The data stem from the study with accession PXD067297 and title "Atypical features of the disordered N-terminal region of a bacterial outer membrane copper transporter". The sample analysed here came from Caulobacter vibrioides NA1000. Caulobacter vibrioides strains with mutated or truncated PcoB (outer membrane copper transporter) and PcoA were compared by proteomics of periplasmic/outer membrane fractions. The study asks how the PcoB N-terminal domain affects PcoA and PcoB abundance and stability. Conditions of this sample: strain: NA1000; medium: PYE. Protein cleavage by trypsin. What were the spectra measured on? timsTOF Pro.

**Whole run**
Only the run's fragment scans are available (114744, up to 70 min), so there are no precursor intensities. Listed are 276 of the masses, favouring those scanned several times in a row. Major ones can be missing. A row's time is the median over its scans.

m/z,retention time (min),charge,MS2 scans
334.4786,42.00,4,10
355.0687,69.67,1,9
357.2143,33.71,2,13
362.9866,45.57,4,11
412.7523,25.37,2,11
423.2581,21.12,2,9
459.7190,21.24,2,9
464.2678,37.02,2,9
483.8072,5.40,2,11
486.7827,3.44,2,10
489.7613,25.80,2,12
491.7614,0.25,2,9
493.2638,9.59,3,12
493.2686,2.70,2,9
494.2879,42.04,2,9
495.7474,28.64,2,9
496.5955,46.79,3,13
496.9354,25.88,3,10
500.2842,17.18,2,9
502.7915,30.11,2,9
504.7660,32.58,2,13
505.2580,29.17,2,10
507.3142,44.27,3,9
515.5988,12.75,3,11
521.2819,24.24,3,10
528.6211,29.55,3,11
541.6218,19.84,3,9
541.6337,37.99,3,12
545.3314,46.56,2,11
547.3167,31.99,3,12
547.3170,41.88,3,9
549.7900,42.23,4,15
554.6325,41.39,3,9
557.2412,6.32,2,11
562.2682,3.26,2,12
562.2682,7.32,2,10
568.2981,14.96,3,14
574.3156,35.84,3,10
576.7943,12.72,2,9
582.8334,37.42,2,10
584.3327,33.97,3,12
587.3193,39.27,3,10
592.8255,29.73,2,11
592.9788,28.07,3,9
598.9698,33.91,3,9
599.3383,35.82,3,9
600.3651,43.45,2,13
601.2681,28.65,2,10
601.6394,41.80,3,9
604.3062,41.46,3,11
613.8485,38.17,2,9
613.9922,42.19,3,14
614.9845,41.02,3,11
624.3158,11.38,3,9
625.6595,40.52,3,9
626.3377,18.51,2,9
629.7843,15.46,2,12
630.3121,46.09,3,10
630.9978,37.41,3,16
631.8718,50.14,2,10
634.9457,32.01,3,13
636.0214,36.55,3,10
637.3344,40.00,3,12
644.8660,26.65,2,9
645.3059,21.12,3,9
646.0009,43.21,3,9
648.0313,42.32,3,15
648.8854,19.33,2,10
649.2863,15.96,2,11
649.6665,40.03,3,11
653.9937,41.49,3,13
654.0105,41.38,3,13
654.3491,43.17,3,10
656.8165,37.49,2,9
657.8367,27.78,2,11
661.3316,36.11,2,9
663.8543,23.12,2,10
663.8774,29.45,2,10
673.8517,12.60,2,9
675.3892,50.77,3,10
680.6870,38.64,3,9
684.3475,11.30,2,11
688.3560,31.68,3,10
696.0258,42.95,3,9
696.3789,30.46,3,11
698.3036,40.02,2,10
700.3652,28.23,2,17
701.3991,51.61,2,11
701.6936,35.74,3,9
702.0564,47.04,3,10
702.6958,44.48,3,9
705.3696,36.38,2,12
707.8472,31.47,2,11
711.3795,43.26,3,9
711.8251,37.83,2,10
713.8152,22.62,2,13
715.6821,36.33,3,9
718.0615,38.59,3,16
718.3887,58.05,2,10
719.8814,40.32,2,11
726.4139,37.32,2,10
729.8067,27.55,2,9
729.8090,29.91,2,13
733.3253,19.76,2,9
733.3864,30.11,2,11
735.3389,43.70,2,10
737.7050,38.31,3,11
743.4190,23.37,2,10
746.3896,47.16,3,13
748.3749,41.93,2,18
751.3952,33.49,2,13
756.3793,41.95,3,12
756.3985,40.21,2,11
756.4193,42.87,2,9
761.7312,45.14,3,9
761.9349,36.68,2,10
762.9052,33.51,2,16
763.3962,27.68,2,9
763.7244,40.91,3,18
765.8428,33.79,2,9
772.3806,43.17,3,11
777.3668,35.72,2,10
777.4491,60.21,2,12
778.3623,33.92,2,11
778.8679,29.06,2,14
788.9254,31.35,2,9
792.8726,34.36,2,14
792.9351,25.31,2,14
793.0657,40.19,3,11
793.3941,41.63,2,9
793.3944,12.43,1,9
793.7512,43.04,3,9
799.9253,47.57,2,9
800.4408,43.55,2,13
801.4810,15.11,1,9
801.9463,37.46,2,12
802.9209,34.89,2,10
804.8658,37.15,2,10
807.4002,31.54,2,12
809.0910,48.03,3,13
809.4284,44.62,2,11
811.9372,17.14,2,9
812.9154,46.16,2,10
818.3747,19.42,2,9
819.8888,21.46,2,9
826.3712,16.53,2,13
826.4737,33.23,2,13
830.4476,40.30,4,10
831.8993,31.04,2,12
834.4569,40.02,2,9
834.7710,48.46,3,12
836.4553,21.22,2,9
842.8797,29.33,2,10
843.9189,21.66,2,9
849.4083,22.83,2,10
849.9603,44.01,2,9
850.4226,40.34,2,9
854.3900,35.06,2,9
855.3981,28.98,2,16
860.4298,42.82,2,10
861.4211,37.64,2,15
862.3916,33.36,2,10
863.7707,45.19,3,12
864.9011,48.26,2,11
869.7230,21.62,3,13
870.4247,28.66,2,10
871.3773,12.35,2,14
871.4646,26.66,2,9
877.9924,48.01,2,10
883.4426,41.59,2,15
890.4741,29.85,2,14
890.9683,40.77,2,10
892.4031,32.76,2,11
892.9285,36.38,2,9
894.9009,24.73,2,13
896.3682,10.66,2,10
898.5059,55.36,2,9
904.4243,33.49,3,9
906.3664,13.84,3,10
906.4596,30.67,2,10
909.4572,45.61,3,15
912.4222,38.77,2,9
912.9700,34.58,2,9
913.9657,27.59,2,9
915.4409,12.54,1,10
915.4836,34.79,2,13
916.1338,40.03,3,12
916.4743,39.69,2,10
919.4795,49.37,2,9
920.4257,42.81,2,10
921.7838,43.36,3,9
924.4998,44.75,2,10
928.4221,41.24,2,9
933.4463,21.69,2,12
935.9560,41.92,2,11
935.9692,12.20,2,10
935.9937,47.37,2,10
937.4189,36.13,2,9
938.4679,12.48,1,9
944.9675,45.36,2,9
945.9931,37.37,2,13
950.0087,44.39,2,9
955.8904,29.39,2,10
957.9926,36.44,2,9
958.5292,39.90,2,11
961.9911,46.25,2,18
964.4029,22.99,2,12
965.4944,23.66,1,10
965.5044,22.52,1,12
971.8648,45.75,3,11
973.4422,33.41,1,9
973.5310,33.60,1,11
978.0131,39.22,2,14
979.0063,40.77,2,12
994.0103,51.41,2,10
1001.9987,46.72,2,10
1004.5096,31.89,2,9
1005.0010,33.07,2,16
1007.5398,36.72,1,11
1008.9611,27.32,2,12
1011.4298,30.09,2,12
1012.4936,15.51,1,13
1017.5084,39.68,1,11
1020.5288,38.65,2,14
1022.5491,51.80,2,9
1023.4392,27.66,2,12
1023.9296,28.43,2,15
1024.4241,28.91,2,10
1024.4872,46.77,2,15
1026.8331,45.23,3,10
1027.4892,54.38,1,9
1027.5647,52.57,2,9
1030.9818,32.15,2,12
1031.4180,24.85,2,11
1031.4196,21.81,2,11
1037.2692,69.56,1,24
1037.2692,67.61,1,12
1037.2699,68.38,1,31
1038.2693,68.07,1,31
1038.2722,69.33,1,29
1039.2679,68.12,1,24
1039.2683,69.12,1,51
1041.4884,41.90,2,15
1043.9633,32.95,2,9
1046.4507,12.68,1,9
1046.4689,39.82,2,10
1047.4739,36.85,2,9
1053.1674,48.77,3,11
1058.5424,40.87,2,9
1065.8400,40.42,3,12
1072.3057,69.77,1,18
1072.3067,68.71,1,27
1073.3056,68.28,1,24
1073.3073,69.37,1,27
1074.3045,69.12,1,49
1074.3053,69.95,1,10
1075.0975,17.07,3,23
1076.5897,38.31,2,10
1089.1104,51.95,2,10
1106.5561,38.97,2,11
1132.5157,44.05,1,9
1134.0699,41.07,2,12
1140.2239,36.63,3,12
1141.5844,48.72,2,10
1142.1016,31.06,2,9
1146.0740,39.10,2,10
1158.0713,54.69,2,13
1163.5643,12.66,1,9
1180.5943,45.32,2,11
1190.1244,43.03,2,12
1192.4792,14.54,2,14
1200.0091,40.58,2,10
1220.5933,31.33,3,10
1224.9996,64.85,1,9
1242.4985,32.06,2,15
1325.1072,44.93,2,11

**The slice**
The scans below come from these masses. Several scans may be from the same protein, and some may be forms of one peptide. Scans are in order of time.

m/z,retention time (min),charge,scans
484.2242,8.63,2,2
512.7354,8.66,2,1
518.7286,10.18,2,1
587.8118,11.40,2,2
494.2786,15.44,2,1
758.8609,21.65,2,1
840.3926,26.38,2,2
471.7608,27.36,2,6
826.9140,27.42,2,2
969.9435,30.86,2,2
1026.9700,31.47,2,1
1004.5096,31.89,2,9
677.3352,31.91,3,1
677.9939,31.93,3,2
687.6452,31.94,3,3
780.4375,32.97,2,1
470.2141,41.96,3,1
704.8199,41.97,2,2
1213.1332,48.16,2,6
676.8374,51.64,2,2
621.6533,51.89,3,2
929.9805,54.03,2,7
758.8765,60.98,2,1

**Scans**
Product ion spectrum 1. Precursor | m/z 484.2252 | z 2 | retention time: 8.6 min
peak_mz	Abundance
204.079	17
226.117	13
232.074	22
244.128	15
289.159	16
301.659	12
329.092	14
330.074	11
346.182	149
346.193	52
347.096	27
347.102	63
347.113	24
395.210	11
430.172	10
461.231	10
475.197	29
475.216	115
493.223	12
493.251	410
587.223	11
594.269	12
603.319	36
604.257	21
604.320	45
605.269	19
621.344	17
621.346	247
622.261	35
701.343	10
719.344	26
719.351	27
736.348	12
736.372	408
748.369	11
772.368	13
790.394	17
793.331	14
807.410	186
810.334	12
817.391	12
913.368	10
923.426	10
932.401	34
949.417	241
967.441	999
What it could be:
- C(cam)ADKFGNR (confidence 99%)
Annotation: a2 at 204.079 | b2 at 232.074 | internal DK at 244.128 | y2 at 289.159 | b3-18 at 329.092 | y3 at 346.182 | b3 at 347.102 | b4 at 475.197 | precursor-18^2+ at 475.216 | y4 at 493.251 | a5 at 594.269 | b5-18 at 604.257 | y5-17 at 604.320 | y5 at 621.346 | b5 at 622.261 | y6-17 at 719.344 | y6 at 736.372 | b7 at 793.331 | y7 at 807.410 | precursor at 967.441

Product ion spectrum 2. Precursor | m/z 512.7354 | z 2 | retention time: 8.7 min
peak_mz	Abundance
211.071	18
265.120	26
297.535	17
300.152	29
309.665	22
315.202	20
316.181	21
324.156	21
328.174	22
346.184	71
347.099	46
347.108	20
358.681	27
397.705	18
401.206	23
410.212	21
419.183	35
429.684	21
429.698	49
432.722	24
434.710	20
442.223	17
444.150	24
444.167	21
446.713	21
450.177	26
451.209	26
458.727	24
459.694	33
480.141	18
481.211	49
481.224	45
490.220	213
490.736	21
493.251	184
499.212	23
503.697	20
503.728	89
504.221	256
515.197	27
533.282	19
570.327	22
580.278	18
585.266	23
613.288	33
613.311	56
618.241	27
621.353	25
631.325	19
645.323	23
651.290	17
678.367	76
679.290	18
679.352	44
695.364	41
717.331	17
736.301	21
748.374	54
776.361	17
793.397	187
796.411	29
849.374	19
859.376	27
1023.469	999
Relative to scan 1, this peptide measures about 57.02 Da heavier. The peaks in common include that scan's b3, y3 and y4. Moved by the same mass: scan 1's b5 to 679.290, y5 to 678.367, y6 to 793.397.
What it could be:
- C(cam)ADK(cam)FGNR (confidence 75%)
Annotation: y3-18 at 328.174 | y3 at 346.184 | b3 at 347.099 | y7^2+ at 432.722 | y4 at 493.251 | precursor-18^2+ at 503.728 | precursor-17^2+ at 504.221 | b4-17 at 515.197 | a5 at 651.290 | y5 at 678.367 | b5 at 679.290 | b6 at 736.301 | y6-17 at 776.361 | y6 at 793.397

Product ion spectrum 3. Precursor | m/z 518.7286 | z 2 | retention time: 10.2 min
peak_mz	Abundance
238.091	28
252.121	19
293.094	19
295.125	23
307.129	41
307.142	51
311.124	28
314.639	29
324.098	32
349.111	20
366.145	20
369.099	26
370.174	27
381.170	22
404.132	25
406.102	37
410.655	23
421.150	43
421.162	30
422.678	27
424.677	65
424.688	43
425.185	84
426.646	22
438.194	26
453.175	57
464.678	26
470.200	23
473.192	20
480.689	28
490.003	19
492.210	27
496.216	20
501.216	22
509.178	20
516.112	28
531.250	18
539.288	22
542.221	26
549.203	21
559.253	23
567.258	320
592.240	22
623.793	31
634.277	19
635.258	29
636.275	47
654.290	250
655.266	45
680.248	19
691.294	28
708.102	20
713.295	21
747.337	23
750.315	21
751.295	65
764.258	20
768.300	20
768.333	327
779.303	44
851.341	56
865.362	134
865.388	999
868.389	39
What it could be:
- GNPNSPYC(cam)K (confidence 99%)
Annotation: y2 at 307.142 | internal YC(cam) at 324.098 | b4-17 at 366.145 | internal PYC(cam) at 421.150 | y7-17^2+ at 424.688 | b5-17 at 453.175 | b5 at 470.200 | internal PNSPY at 559.253 | b6 at 567.258 | y5-18 at 636.275 | y5 at 654.290 | b7-17 at 713.295 | y6-18 at 750.315 | y6 at 768.333 | y7 at 865.388

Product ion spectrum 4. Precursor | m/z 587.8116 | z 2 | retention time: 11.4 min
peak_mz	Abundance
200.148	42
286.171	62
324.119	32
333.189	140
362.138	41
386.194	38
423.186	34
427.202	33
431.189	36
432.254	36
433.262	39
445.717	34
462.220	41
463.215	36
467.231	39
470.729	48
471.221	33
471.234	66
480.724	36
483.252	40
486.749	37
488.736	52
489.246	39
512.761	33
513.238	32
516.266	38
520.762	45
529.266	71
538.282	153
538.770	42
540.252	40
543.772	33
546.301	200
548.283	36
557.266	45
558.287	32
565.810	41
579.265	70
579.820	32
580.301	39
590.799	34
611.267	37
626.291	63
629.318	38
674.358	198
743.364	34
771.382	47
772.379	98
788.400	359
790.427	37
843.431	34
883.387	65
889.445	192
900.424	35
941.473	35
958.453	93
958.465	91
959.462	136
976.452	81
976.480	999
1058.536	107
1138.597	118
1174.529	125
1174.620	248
What it could be:
- VVSTNQNVASR (confidence 99%)
Annotation: b3 at 286.171 | y3 at 333.189 | y7-17^2+ at 386.194 | internal STNQ at 431.189 | y4 at 432.254 | b5-18 at 483.252 | y9^2+ at 488.736 | y5-17 at 529.266 | y10^2+ at 538.282 | y5 at 546.301 | b6 at 629.318 | y6 at 674.358 | b7 at 743.364 | y7-17 at 771.382 | y7 at 788.400 | y8 at 889.445 | y9-18 at 958.465 | y9-17 at 959.462 | y9 at 976.480 | y10-17 at 1058.536 | precursor at 1174.620

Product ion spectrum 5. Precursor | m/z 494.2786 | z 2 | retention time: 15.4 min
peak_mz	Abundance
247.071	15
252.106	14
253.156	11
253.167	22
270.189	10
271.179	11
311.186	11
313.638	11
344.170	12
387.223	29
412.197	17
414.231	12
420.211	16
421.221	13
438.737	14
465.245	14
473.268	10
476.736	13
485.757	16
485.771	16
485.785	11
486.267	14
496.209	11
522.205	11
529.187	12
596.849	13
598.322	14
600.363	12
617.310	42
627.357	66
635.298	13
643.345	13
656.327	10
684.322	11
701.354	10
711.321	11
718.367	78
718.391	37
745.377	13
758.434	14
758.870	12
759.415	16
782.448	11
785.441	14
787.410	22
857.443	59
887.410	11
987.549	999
What it could be:
- LRTAANWR (confidence 65%)
Annotation: b2-17 at 253.167 | b2 at 270.189 | y2-17 at 344.170 | precursor-17^2+ at 485.771 | y5 at 617.310 | b6 at 627.357 | y6 at 718.367 | y7-17 at 857.443 | precursor at 987.549

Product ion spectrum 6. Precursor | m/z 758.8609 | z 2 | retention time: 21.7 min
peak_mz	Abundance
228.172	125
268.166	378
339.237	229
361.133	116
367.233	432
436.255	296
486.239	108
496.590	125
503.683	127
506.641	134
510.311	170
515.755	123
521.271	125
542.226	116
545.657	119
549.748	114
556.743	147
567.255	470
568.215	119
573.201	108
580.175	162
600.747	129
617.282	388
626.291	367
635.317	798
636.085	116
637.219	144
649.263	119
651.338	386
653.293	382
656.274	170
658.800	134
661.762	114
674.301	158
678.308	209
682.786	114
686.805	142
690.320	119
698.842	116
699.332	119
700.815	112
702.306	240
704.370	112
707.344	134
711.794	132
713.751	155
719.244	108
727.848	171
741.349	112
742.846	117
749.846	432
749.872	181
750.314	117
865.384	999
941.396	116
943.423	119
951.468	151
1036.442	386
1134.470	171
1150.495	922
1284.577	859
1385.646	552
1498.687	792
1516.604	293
What it could be:
- GPLVNGNPNSPYC(cam)K (confidence 85%)
Annotation: b3 at 268.166 | a4 at 339.237 | b4 at 367.233 | b6-17 at 521.271 | y4 at 567.255 | b7-17 at 635.317 | precursor-18^2+ at 749.846 | y6-18 at 750.314 | y7 at 865.384 | y9 at 1036.442 | y10 at 1150.495

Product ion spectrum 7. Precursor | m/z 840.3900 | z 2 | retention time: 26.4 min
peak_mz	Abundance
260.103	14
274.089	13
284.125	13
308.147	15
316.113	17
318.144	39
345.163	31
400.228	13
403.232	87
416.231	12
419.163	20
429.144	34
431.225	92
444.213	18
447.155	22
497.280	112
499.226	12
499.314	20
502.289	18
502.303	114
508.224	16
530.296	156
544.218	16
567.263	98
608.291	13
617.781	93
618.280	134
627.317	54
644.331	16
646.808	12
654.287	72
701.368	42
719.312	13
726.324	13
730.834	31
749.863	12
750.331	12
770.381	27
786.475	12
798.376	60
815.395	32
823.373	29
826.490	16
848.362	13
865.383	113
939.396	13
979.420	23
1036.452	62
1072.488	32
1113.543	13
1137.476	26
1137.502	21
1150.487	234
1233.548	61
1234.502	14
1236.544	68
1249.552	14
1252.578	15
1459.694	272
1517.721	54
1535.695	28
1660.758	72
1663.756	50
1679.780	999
Against scan 6, the neutral mass is about 163.06 Da heavier. Shared peaks include scan 6's y4, y7, y9 and y10. Shifted by that mass: scan 6's b3 to 431.225 (b4 here), b4 to 530.296 (b5 here).
What it could be:
- YGPLVNGNPNSPYC(cam)K (confidence 99%)
Annotation: b3 at 318.144 | a4 at 403.232 | b4 at 431.225 | a5 at 502.303 | b5 at 530.296 | y4 at 567.263 | b6-17 at 627.317 | b6 at 644.331 | y5 at 654.287 | b7 at 701.368 | y14-18^2+ at 749.863 | y6-18 at 750.331 | b8-17 at 798.376 | b8 at 815.395 | y7-17 at 848.362 | y7 at 865.383 | y8 at 979.420 | y9 at 1036.452 | b11 at 1113.543 | y10 at 1150.487 | y11 at 1249.552 | y13 at 1459.694 | precursor at 1679.780

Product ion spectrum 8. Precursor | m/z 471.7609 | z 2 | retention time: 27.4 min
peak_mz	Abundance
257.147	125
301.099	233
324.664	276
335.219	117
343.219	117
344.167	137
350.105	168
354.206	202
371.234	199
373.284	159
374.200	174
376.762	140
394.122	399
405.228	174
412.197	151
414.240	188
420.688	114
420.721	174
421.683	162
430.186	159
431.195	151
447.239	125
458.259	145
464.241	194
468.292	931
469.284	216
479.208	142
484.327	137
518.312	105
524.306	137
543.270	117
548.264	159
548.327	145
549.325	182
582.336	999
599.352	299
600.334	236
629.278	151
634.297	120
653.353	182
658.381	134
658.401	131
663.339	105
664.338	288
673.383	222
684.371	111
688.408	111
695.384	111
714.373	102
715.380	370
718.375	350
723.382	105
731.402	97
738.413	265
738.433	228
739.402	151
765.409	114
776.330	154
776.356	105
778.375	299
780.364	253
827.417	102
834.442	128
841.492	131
What it could be:
- GFGVNPVPR (confidence 98%)
Annotation: y3 at 371.234 | y4 at 468.292 | y5 at 582.336 | b7-18 at 653.353 | y7 at 738.433

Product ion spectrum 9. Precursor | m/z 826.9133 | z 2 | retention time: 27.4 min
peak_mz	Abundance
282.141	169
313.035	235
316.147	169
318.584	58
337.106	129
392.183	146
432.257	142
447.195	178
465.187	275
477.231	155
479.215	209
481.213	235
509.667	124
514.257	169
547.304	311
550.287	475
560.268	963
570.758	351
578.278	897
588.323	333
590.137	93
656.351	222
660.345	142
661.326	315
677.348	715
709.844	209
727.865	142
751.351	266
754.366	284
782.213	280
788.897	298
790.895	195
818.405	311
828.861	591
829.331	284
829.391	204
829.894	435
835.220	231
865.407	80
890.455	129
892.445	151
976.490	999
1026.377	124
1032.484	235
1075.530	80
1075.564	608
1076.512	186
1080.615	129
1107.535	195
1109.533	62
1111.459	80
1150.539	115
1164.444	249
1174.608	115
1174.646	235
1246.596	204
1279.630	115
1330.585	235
Compared with scan 4, this peptide measures about 478.20 Da heavier. Shared peaks include that scan's y4 and y9. Shifted by that mass: scan 4's b6 to 1107.535 (b10 here).
What it could be:
- SIDYVVSTNQNVASR (confidence 75%)
Annotation: b3 at 316.147 | internal IDY at 392.183 | y4 at 432.257 | b4 at 479.215 | a5 at 550.287 | b5-18 at 560.268 | b5 at 578.278 | y6-18 at 656.351 | y12-18^2+ at 660.345 | b6 at 677.348 | precursor-17^2+ at 818.405 | y9 at 976.490 | y10 at 1075.564 | b10 at 1107.535 | y11 at 1174.608

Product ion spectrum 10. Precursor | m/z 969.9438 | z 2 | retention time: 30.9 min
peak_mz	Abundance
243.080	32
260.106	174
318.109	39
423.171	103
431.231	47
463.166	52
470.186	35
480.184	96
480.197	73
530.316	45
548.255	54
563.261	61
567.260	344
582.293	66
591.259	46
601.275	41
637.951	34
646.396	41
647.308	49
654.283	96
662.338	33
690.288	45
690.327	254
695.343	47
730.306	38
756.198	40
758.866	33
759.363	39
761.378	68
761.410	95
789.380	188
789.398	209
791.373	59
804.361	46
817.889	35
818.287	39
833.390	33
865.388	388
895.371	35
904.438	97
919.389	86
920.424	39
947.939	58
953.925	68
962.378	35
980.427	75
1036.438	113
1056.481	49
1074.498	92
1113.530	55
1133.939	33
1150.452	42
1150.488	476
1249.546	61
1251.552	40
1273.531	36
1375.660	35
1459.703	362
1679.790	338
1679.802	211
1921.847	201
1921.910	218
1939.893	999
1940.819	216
Relative to scan 7, the neutral mass is about 259.11 Da heavier. Shared peaks include scan 7's y4, y5, y7, y9, y10, y11 and y13. Shifted by that mass: that scan's b4 to 690.327 (b6 here), b5 to 789.398 (b7 here), b8 to 1074.498 (b10 here).
What it could be:
- VC(cam)YGPLVNGNPNSPYC(cam)K (confidence 99%)
Annotation: b2 at 260.106 | b3 at 423.171 | internal YGPL at 431.231 | b4 at 480.197 | y4 at 567.260 | y5 at 654.283 | a6 at 662.338 | b6 at 690.327 | y14^2+ at 758.866 | y14^2+ iso1 at 759.363 | b7 at 789.398 | y7 at 865.388 | y16^2+ at 920.424 | y9 at 1036.438 | b10-18 at 1056.481 | b10 at 1074.498 | y10 at 1150.488 | y11 at 1249.546 | y13 at 1459.703 | y15 at 1679.790

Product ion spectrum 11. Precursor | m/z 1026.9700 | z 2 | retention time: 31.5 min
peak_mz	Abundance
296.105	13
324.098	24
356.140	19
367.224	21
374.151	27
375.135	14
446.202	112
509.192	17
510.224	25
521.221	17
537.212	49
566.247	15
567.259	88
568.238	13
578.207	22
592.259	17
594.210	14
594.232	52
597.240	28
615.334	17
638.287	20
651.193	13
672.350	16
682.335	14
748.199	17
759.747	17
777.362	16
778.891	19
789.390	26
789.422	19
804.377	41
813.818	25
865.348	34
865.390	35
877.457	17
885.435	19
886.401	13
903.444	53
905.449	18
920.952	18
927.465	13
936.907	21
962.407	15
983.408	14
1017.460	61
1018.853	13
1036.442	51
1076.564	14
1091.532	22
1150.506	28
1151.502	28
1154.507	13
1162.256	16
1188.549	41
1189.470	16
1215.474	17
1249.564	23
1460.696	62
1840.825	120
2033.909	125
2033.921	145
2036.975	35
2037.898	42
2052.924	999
Compared with scan 10, this peptide measures about 114.05 Da heavier. The peaks in common include scan 10's y4, y7, y9, y10 and y11. Shifted by that mass: scan 10's b2 to 374.151 (b3 here), b3 to 537.212 (b4 here), b6 to 804.377 (b7 here), b7 to 903.444 (b8 here), b10 to 1188.549 (b11 here).
What it could be:
- NVC(cam)YGPLVNGNPNSPYC(cam)K (confidence 90%)
Annotation: b3-18 at 356.140 | b3 at 374.151 | y9-17^2+ at 510.224 | b4 at 537.212 | y4 at 567.259 | b5 at 594.232 | b7 at 804.377 | y7 at 865.390 | b8-18 at 885.435 | b8-17 at 886.401 | b8 at 903.444 | y8-17 at 962.407 | y9 at 1036.442 | y10 at 1150.506 | y10 iso1 at 1151.502 | b11 at 1188.549 | y11 at 1249.564 | precursor at 2052.924

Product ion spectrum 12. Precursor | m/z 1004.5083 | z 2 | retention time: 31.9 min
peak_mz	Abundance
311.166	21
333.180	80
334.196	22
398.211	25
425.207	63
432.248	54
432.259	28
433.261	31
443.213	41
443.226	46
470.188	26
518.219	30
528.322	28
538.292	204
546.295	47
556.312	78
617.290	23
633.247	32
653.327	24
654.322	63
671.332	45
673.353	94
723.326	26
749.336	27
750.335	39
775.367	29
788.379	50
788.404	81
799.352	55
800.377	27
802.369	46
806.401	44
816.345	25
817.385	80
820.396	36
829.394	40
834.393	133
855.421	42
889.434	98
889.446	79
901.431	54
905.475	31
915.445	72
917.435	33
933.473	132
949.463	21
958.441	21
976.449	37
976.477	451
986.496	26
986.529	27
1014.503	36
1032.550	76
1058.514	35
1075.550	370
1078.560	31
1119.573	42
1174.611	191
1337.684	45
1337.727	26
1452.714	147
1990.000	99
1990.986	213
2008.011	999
Compared with scan 4, this peptide measures about 833.39 Da heavier. Recurring here: scan 4's y4, y5, y7, y8 and y9. Moved by the same mass: that scan's b3 to 1119.573 (b11 here).
What it could be:
- LANGSIDYVVSTNQNVASR (confidence 99%)
Annotation: b5-18 at 425.207 | y4 at 432.259 | b5 at 443.226 | b6-18 at 538.292 | y5 at 546.295 | b6 at 556.312 | b7-18 at 653.327 | b7-17 at 654.322 | b7 at 671.332 | y7 at 788.404 | a8 at 806.401 | b8-17 at 817.385 | b8 at 834.393 | y16^2+ at 855.421 | y8 at 889.446 | a9 at 905.475 | b9-18 at 915.445 | b9 at 933.473 | y9 at 976.477 | b10 at 1032.550 | y10-17 at 1058.514 | y10 at 1075.550 | b11 at 1119.573 | y11 at 1174.611 | y12 at 1337.684 | y13 at 1452.714 | precursor at 2008.011

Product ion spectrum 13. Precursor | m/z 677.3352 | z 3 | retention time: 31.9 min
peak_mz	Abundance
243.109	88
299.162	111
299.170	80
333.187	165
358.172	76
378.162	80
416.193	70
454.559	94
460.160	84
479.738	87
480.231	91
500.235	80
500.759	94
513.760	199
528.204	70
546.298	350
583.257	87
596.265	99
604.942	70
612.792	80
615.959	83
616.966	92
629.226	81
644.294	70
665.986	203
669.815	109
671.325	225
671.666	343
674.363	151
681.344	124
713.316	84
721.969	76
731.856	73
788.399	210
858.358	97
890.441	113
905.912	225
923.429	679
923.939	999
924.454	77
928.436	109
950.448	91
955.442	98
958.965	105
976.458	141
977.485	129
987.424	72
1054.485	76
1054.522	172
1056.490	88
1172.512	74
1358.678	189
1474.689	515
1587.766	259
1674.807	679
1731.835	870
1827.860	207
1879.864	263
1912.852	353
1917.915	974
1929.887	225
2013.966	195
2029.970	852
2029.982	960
Compared with scan 12, this peptide measures about 21.98 Da heavier. Shared peaks include that scan's y5 and y7. Shifted by that mass: that scan's b9 to 955.442, b10 to 1054.522, y13 to 1474.689.
What it could be:
- LANGSIDYVVSTNQNVASR with a sodium ion in place of a proton (+21.982 Da); the site is not settled (confidence 90%)
Annotation: internal ANG at 243.109 | b3 at 299.170 | y3 at 333.187 | y9-18^2+ at 479.738 | y9-17^2+ at 480.231 | y5 at 546.298 | y17^3+ at 615.959 | precursor-18^3+ at 671.325 | precursor-17^3+ at 671.666 | y6 at 674.363 | y7 at 788.399 | y17^2+ at 923.429 | y17^2+ iso1 at 923.939 | y18-17^2+ at 950.448 | b9 at 955.442 | y18^2+ at 958.965 | b10 at 1054.522 | y13 at 1474.689 | y14 at 1587.766 | y15 at 1674.807 | y16 at 1731.835 | y17-18 at 1827.860 | precursor at 2029.982

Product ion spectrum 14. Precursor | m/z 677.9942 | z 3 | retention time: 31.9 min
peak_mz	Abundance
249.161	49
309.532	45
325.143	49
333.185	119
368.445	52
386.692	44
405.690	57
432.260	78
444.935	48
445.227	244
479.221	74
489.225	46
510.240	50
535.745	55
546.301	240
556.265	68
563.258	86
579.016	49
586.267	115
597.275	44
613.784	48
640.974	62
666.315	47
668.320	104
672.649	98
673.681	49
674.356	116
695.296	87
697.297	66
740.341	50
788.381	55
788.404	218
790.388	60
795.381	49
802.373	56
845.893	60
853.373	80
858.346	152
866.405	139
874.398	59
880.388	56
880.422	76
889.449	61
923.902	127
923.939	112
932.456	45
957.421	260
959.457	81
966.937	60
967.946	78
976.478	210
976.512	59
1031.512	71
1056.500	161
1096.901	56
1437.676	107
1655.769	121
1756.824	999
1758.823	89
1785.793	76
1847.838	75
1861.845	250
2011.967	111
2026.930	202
Compared with scan 12, the neutral mass is about 23.96 Da heavier. Shared peaks include scan 12's y4, y5, y7, y8 and y9. Moved by the same mass: scan 12's b7 to 695.296, b8 to 858.346, b9 to 957.421, b10 to 1056.500.
What it could be:
- LANGSIDYVVSTNQNVASR and an aluminium ion in place of three protons (+23.958 Da), position not fixed by the fragments (confidence 90%)
Annotation: y3 at 333.185 | y4 at 432.260 | y8^2+ at 445.227 | y5 at 546.301 | y6 at 674.356 | b7 at 695.296 | y7 at 788.404 | y14^2+ at 795.381 | b8 at 858.346 | y8 at 889.449 | b9 at 957.421 | y9-17 at 959.457 | y9 at 976.478 | b10 at 1056.500 | y17 at 1847.838

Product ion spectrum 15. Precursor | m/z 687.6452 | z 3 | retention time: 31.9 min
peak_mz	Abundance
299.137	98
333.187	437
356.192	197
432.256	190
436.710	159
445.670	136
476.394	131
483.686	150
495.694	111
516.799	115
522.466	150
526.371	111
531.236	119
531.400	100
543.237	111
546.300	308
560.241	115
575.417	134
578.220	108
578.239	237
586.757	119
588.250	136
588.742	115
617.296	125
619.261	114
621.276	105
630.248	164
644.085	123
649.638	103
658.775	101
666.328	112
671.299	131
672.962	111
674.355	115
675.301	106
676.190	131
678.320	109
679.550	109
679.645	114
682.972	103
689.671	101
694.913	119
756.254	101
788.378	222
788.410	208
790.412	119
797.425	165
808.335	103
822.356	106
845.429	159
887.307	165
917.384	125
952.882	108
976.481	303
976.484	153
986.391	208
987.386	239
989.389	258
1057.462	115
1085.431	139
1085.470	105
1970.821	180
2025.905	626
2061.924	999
Against scan 12, the neutral mass is about 52.91 Da heavier. Shared peaks include that scan's y4, y5, y7 and y9. Shifted by that mass: scan 12's b8 to 887.307, b9 to 986.391.
What it could be:
- LANGSIDYVVSTNQNVASR and an iron(III) ion in place of three protons (+52.911 Da), position not fixed by the fragments (confidence 90%)
Annotation: y3 at 333.187 | b4 at 356.192 | y4 at 432.256 | y8-17^2+ at 436.710 | y5 at 546.300 | y6 at 674.355 | y7 at 788.410 | b8 at 887.307 | y9 at 976.481 | b9 at 986.391 | b9 iso1 at 987.386 | b10 at 1085.431

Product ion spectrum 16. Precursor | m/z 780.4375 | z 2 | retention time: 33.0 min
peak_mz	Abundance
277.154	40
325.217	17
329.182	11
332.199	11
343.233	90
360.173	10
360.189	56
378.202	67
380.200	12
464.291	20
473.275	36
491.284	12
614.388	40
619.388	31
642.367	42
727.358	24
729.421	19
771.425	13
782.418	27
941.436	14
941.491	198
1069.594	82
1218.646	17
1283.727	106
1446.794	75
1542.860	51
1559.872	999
What it could be:
- LYTIKPDDISAPVK (confidence 99%)
Annotation: b2 at 277.154 | y3 at 343.233 | b3-18 at 360.189 | b3 at 378.202 | b4-18 at 473.275 | b4 at 491.284 | y6 at 614.388 | b5 at 619.388 | y12^2+ at 642.367 | y7 at 729.421 | precursor-18^2+ at 771.425 | y9 at 941.491 | y10 at 1069.594 | y12 at 1283.727 | y13 at 1446.794 | precursor at 1559.872

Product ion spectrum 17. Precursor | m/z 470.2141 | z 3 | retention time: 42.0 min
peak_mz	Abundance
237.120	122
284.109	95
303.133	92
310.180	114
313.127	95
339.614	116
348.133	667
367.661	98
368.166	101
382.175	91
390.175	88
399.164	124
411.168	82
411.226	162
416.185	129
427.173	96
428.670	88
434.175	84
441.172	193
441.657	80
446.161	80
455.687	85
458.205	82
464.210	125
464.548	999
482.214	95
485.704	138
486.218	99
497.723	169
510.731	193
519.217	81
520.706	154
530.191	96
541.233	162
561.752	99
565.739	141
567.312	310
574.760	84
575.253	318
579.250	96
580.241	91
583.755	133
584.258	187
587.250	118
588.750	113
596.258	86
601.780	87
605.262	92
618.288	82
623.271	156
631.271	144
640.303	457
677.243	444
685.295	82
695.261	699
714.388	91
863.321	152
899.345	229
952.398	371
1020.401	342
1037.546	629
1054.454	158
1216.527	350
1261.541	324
What it could be:
- ELEGLDFGVTYK with a calcium ion in place of two protons (+37.947 Da); the site is not settled (confidence 90%)
Annotation: y2 at 310.180 | y3 at 411.226 | y7^2+ at 434.175 | precursor-18^3+ at 464.210 | precursor-17^3+ at 464.548 | y8-17^2+ at 482.214 | y9-17^2+ at 510.731 | y5 at 567.312 | y10-18^2+ at 574.760 | y10-17^2+ at 575.253 | y10^2+ at 583.755 | y10^2+ iso1 at 584.258 | y11^2+ at 640.303 | b6-18 at 677.243 | b6 at 695.261 | y6 at 714.388 | b8 at 899.345

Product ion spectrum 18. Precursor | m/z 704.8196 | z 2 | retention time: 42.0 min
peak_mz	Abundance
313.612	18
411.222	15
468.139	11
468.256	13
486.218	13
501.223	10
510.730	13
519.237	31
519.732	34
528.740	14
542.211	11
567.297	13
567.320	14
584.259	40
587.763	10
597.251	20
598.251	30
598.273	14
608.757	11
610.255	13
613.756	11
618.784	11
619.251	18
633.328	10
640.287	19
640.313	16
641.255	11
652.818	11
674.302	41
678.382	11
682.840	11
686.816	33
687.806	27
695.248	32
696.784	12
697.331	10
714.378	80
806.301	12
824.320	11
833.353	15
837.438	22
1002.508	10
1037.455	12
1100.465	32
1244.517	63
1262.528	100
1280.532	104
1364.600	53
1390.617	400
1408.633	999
Same neutral mass as scan 17, in a different charge state and at about the same time. The peaks in common include scan 17's b6, y3, y5 and y6.
What it could be:
- ELEGLDFGVTYK with a calcium ion in place of two protons (+37.947 Da); the site is not settled (confidence 90%)
Annotation: y3 at 411.222 | y9-17^2+ at 510.730 | y9^2+ at 519.237 | y5 at 567.320 | y11^2+ at 640.287 | b6 at 695.248 | y6 at 714.378 | b7-18 at 824.320 | y9 at 1037.455 | b11-18 at 1244.517 | b11 at 1262.528

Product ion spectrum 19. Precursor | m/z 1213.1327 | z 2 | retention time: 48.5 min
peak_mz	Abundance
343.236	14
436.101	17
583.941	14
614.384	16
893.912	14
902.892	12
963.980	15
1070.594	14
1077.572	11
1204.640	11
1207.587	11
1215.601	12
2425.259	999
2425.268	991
What it could be:
- SLYTNTWLYTIKPDDISAPVK (confidence 60%)
Annotation: y3 at 343.236 | y6 at 614.384 | precursor-17^2+ at 1204.640 | precursor at 2425.268

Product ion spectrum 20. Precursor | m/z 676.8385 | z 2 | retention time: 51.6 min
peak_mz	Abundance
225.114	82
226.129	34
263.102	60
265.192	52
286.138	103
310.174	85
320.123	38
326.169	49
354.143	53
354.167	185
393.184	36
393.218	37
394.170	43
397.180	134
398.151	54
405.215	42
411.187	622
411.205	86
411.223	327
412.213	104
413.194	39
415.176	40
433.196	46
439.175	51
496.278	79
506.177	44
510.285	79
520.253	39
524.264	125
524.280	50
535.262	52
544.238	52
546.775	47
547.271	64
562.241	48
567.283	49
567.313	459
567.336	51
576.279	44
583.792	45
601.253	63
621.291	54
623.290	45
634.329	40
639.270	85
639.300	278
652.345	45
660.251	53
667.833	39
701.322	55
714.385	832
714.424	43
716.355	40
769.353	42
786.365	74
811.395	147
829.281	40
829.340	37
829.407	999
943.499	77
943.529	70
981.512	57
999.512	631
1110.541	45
What it could be:
- ELE(-h2o)GLDFGVTYK (confidence 50%)
- E(-h2o)LEGLDFGVTYK (confidence 40%)
The site of the modification is ambiguous.
Annotation for the leading candidate: internal DF at 263.102 | internal GLD at 286.138 | y2 at 310.174 | internal DFG at 320.123 | a3 at 326.169 | b3 at 354.167 | y3-18 at 393.218 | internal FGVT at 405.215 | b4 at 411.187 | y3 at 411.223 | a5 at 496.278 | y4 at 510.285 | b5 at 524.264 | y10-18^2+ at 546.775 | y10-17^2+ at 547.271 | y5 at 567.313 | b6-18 at 621.291 | b6 at 639.300 | precursor-18^2+ at 667.833 | y6 at 714.385 | b7 at 786.365 | y7-18 at 811.395 | y7 at 829.407 | y9-18 at 981.512 | y9 at 999.512 | y10 at 1110.541

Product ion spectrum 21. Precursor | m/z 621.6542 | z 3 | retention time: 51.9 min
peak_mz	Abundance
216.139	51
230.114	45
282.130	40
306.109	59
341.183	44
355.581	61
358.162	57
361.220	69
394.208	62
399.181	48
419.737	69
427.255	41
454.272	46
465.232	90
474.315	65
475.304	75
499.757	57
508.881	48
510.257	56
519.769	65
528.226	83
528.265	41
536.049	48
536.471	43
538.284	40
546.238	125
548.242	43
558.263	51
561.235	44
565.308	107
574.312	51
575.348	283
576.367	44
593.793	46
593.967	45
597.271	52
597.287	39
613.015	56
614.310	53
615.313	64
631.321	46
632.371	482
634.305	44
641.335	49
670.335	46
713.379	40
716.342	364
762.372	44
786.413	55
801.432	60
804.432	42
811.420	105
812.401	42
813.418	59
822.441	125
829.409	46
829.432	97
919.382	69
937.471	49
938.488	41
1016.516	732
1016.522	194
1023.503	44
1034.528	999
What it could be:
- TSLEDLGLPDW(kyn)GTLSVR (confidence 90%)
Annotation: internal DW(kyn) at 306.109 | internal LED at 358.162 | y3 at 361.220 | b5-18 at 528.226 | b5 at 546.238 | y10-18^2+ at 565.308 | y10^2+ at 574.312 | y5 at 575.348 | y6 at 632.371 | b7 at 716.342 | a8 at 801.432 | y7-18 at 804.432 | b8-18 at 811.420 | y7 at 822.441 | b8 at 829.432 | y8 at 937.471 | y9-18 at 1016.516 | b10-18 at 1023.503 | y9 at 1034.528

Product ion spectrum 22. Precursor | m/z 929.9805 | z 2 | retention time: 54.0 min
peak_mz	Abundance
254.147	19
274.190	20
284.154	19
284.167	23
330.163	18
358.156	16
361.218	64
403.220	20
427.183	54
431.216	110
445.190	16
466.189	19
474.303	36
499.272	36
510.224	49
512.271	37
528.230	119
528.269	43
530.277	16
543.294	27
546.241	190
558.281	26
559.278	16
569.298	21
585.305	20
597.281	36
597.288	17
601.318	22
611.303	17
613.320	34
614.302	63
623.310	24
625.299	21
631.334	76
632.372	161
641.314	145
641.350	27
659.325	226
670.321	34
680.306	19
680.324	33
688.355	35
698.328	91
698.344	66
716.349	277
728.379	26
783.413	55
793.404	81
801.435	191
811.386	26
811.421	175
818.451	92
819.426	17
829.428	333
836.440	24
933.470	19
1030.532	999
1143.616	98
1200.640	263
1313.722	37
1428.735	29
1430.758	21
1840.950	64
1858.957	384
Compared with scan 21, this peptide measures about 3.99 Da lighter. Recurring here: that scan's b5, b7, b8, y3 and y6. Moved by the same mass: that scan's y7 to 818.451, y8 to 933.470, y9 to 1030.532.
What it could be:
- TSLEDLGLPDWGTLSVR (confidence 99%)
Annotation: y2 at 274.190 | y3 at 361.218 | a4 at 403.220 | b4 at 431.216 | internal SLED at 445.190 | y4 at 474.303 | b5-18 at 528.230 | b5 at 546.241 | a6 at 631.334 | y6 at 632.372 | b6-18 at 641.314 | b6 at 659.325 | internal PDWGTL at 670.321 | a7 at 688.355 | b7-18 at 698.328 | b7 at 716.349 | y7-17 at 801.435 | b8-18 at 811.421 | y7 at 818.451 | b8 at 829.428 | y8 at 933.470 | y9 at 1030.532 | y10 at 1143.616 | y11 at 1200.640 | y12 at 1313.722 | y13 at 1428.735 | precursor at 1858.957

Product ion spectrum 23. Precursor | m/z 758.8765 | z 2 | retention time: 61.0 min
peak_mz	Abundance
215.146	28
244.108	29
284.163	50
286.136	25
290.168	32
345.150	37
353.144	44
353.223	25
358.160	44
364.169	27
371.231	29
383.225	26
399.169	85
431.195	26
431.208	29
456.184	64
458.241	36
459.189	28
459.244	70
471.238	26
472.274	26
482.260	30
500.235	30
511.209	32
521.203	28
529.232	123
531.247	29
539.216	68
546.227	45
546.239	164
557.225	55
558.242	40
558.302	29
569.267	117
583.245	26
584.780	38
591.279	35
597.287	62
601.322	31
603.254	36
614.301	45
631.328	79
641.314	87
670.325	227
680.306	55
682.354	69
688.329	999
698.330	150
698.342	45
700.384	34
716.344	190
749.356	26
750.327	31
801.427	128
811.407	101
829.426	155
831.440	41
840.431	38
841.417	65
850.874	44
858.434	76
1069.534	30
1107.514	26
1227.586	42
Compared with scan 22, the neutral mass is about 342.21 Da lighter. Shared peaks include that scan's b4, b5, b7 and b8. Shifted by that mass: that scan's y6 to 290.168 (y3 here), y9 to 688.329 (y6 here), y11 to 858.434 (y8 here).
What it could be:
- TSLEDLGLPDWGTL (confidence 99%)
Annotation: internal WG at 244.108 | b3-18 at 284.163 | y3 at 290.168 | internal LED at 358.160 | b4 at 431.208 | internal PDWG at 456.184 | y4-18 at 458.241 | b5 at 546.239 | y5 at 591.279 | b6-18 at 641.314 | y6-18 at 670.325 | y6 at 688.329 | b7-18 at 698.330 | b7 at 716.344 | b8 at 829.426 | y8-18 at 840.431 | y8 at 858.434 | b11 at 1227.586

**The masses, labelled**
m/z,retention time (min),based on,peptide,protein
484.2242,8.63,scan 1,C(cam)ADKFGNR,TonB-dependent receptor (A0A0H3CBS1)
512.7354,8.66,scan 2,C(cam)ADK(cam)FGNR (uncertain),"TonB-dependent receptor (A0A0H3CBS1), if the peptide is right"
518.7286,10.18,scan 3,GNPNSPYC(cam)K,TonB-dependent receptor (A0A0H3CBS1)
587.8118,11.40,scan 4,VVSTNQNVASR,TonB-dependent receptor (A0A0H3CBS1)
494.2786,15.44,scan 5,LRTAANWR (uncertain),"TonB-dependent receptor (A0A0H3CBS1), if the peptide is right"
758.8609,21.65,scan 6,GPLVNGNPNSPYC(cam)K,TonB-dependent receptor (A0A0H3CBS1)
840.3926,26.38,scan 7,YGPLVNGNPNSPYC(cam)K,TonB-dependent receptor (A0A0H3CBS1)
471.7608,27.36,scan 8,GFGVNPVPR,TonB-dependent receptor (A0A0H3CBS1)
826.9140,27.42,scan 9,SIDYVVSTNQNVASR (uncertain),"TonB-dependent receptor (A0A0H3CBS1), if the peptide is right"
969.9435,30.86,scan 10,VC(cam)YGPLVNGNPNSPYC(cam)K,TonB-dependent receptor (A0A0H3CBS1)
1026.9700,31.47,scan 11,NVC(cam)YGPLVNGNPNSPYC(cam)K,TonB-dependent receptor (A0A0H3CBS1)
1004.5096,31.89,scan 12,LANGSIDYVVSTNQNVASR,TonB-dependent receptor (A0A0H3CBS1)
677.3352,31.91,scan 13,LANGSIDYVVSTNQNVASR with a sodium ion in place of a proton (+21.982 Da) (unlocalised),TonB-dependent receptor (A0A0H3CBS1)
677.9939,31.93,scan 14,LANGSIDYVVSTNQNVASR + an aluminium ion in place of three protons (+23.958 Da) (site open),TonB-dependent receptor (A0A0H3CBS1)
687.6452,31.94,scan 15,LANGSIDYVVSTNQNVASR with an iron(III) ion in place of three protons (+52.911 Da) (unlocalised),TonB-dependent receptor (A0A0H3CBS1)
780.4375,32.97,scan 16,LYTIKPDDISAPVK,TonB-dependent receptor (A0A0H3CBS1)
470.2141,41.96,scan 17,"ELEGLDFGVTYK and a calcium ion in place of two protons (+37.947 Da), position not fixed by the fragments",TonB-dependent receptor (A0A0H3CBS1)
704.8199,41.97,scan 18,"ELEGLDFGVTYK, carrying a calcium ion in place of two protons (+37.947 Da) at an undetermined site",TonB-dependent receptor (A0A0H3CBS1)
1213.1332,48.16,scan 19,SLYTNTWLYTIKPDDISAPVK (uncertain),"TonB-dependent receptor (A0A0H3CBS1), if the peptide is right"
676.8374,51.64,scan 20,ELE(-h2o)GLDFGVTYK (site uncertain),TonB-dependent receptor (A0A0H3CBS1)
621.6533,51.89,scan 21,TSLEDLGLPDW(kyn)GTLSVR,TonB-dependent receptor (A0A0H3CBS1)
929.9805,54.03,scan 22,TSLEDLGLPDWGTLSVR,TonB-dependent receptor (A0A0H3CBS1)
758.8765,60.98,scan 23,TSLEDLGLPDWGTL,TonB-dependent receptor (A0A0H3CBS1)

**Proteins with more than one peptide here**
- Scans 1, 3, 4, 6, 7, 8, 10, 11, 12, 13, 14, 15, 16, 17, 18, 20, 21, 22 and 23: 13 peptides of TonB-dependent receptor (CCNA_02910, A0A0H3CBS1). These scans cover residues 765-782, 787-834, 842-863 and 866-874 of its 979 residues. Scans 2, 5, 9 and 19 may belong here too.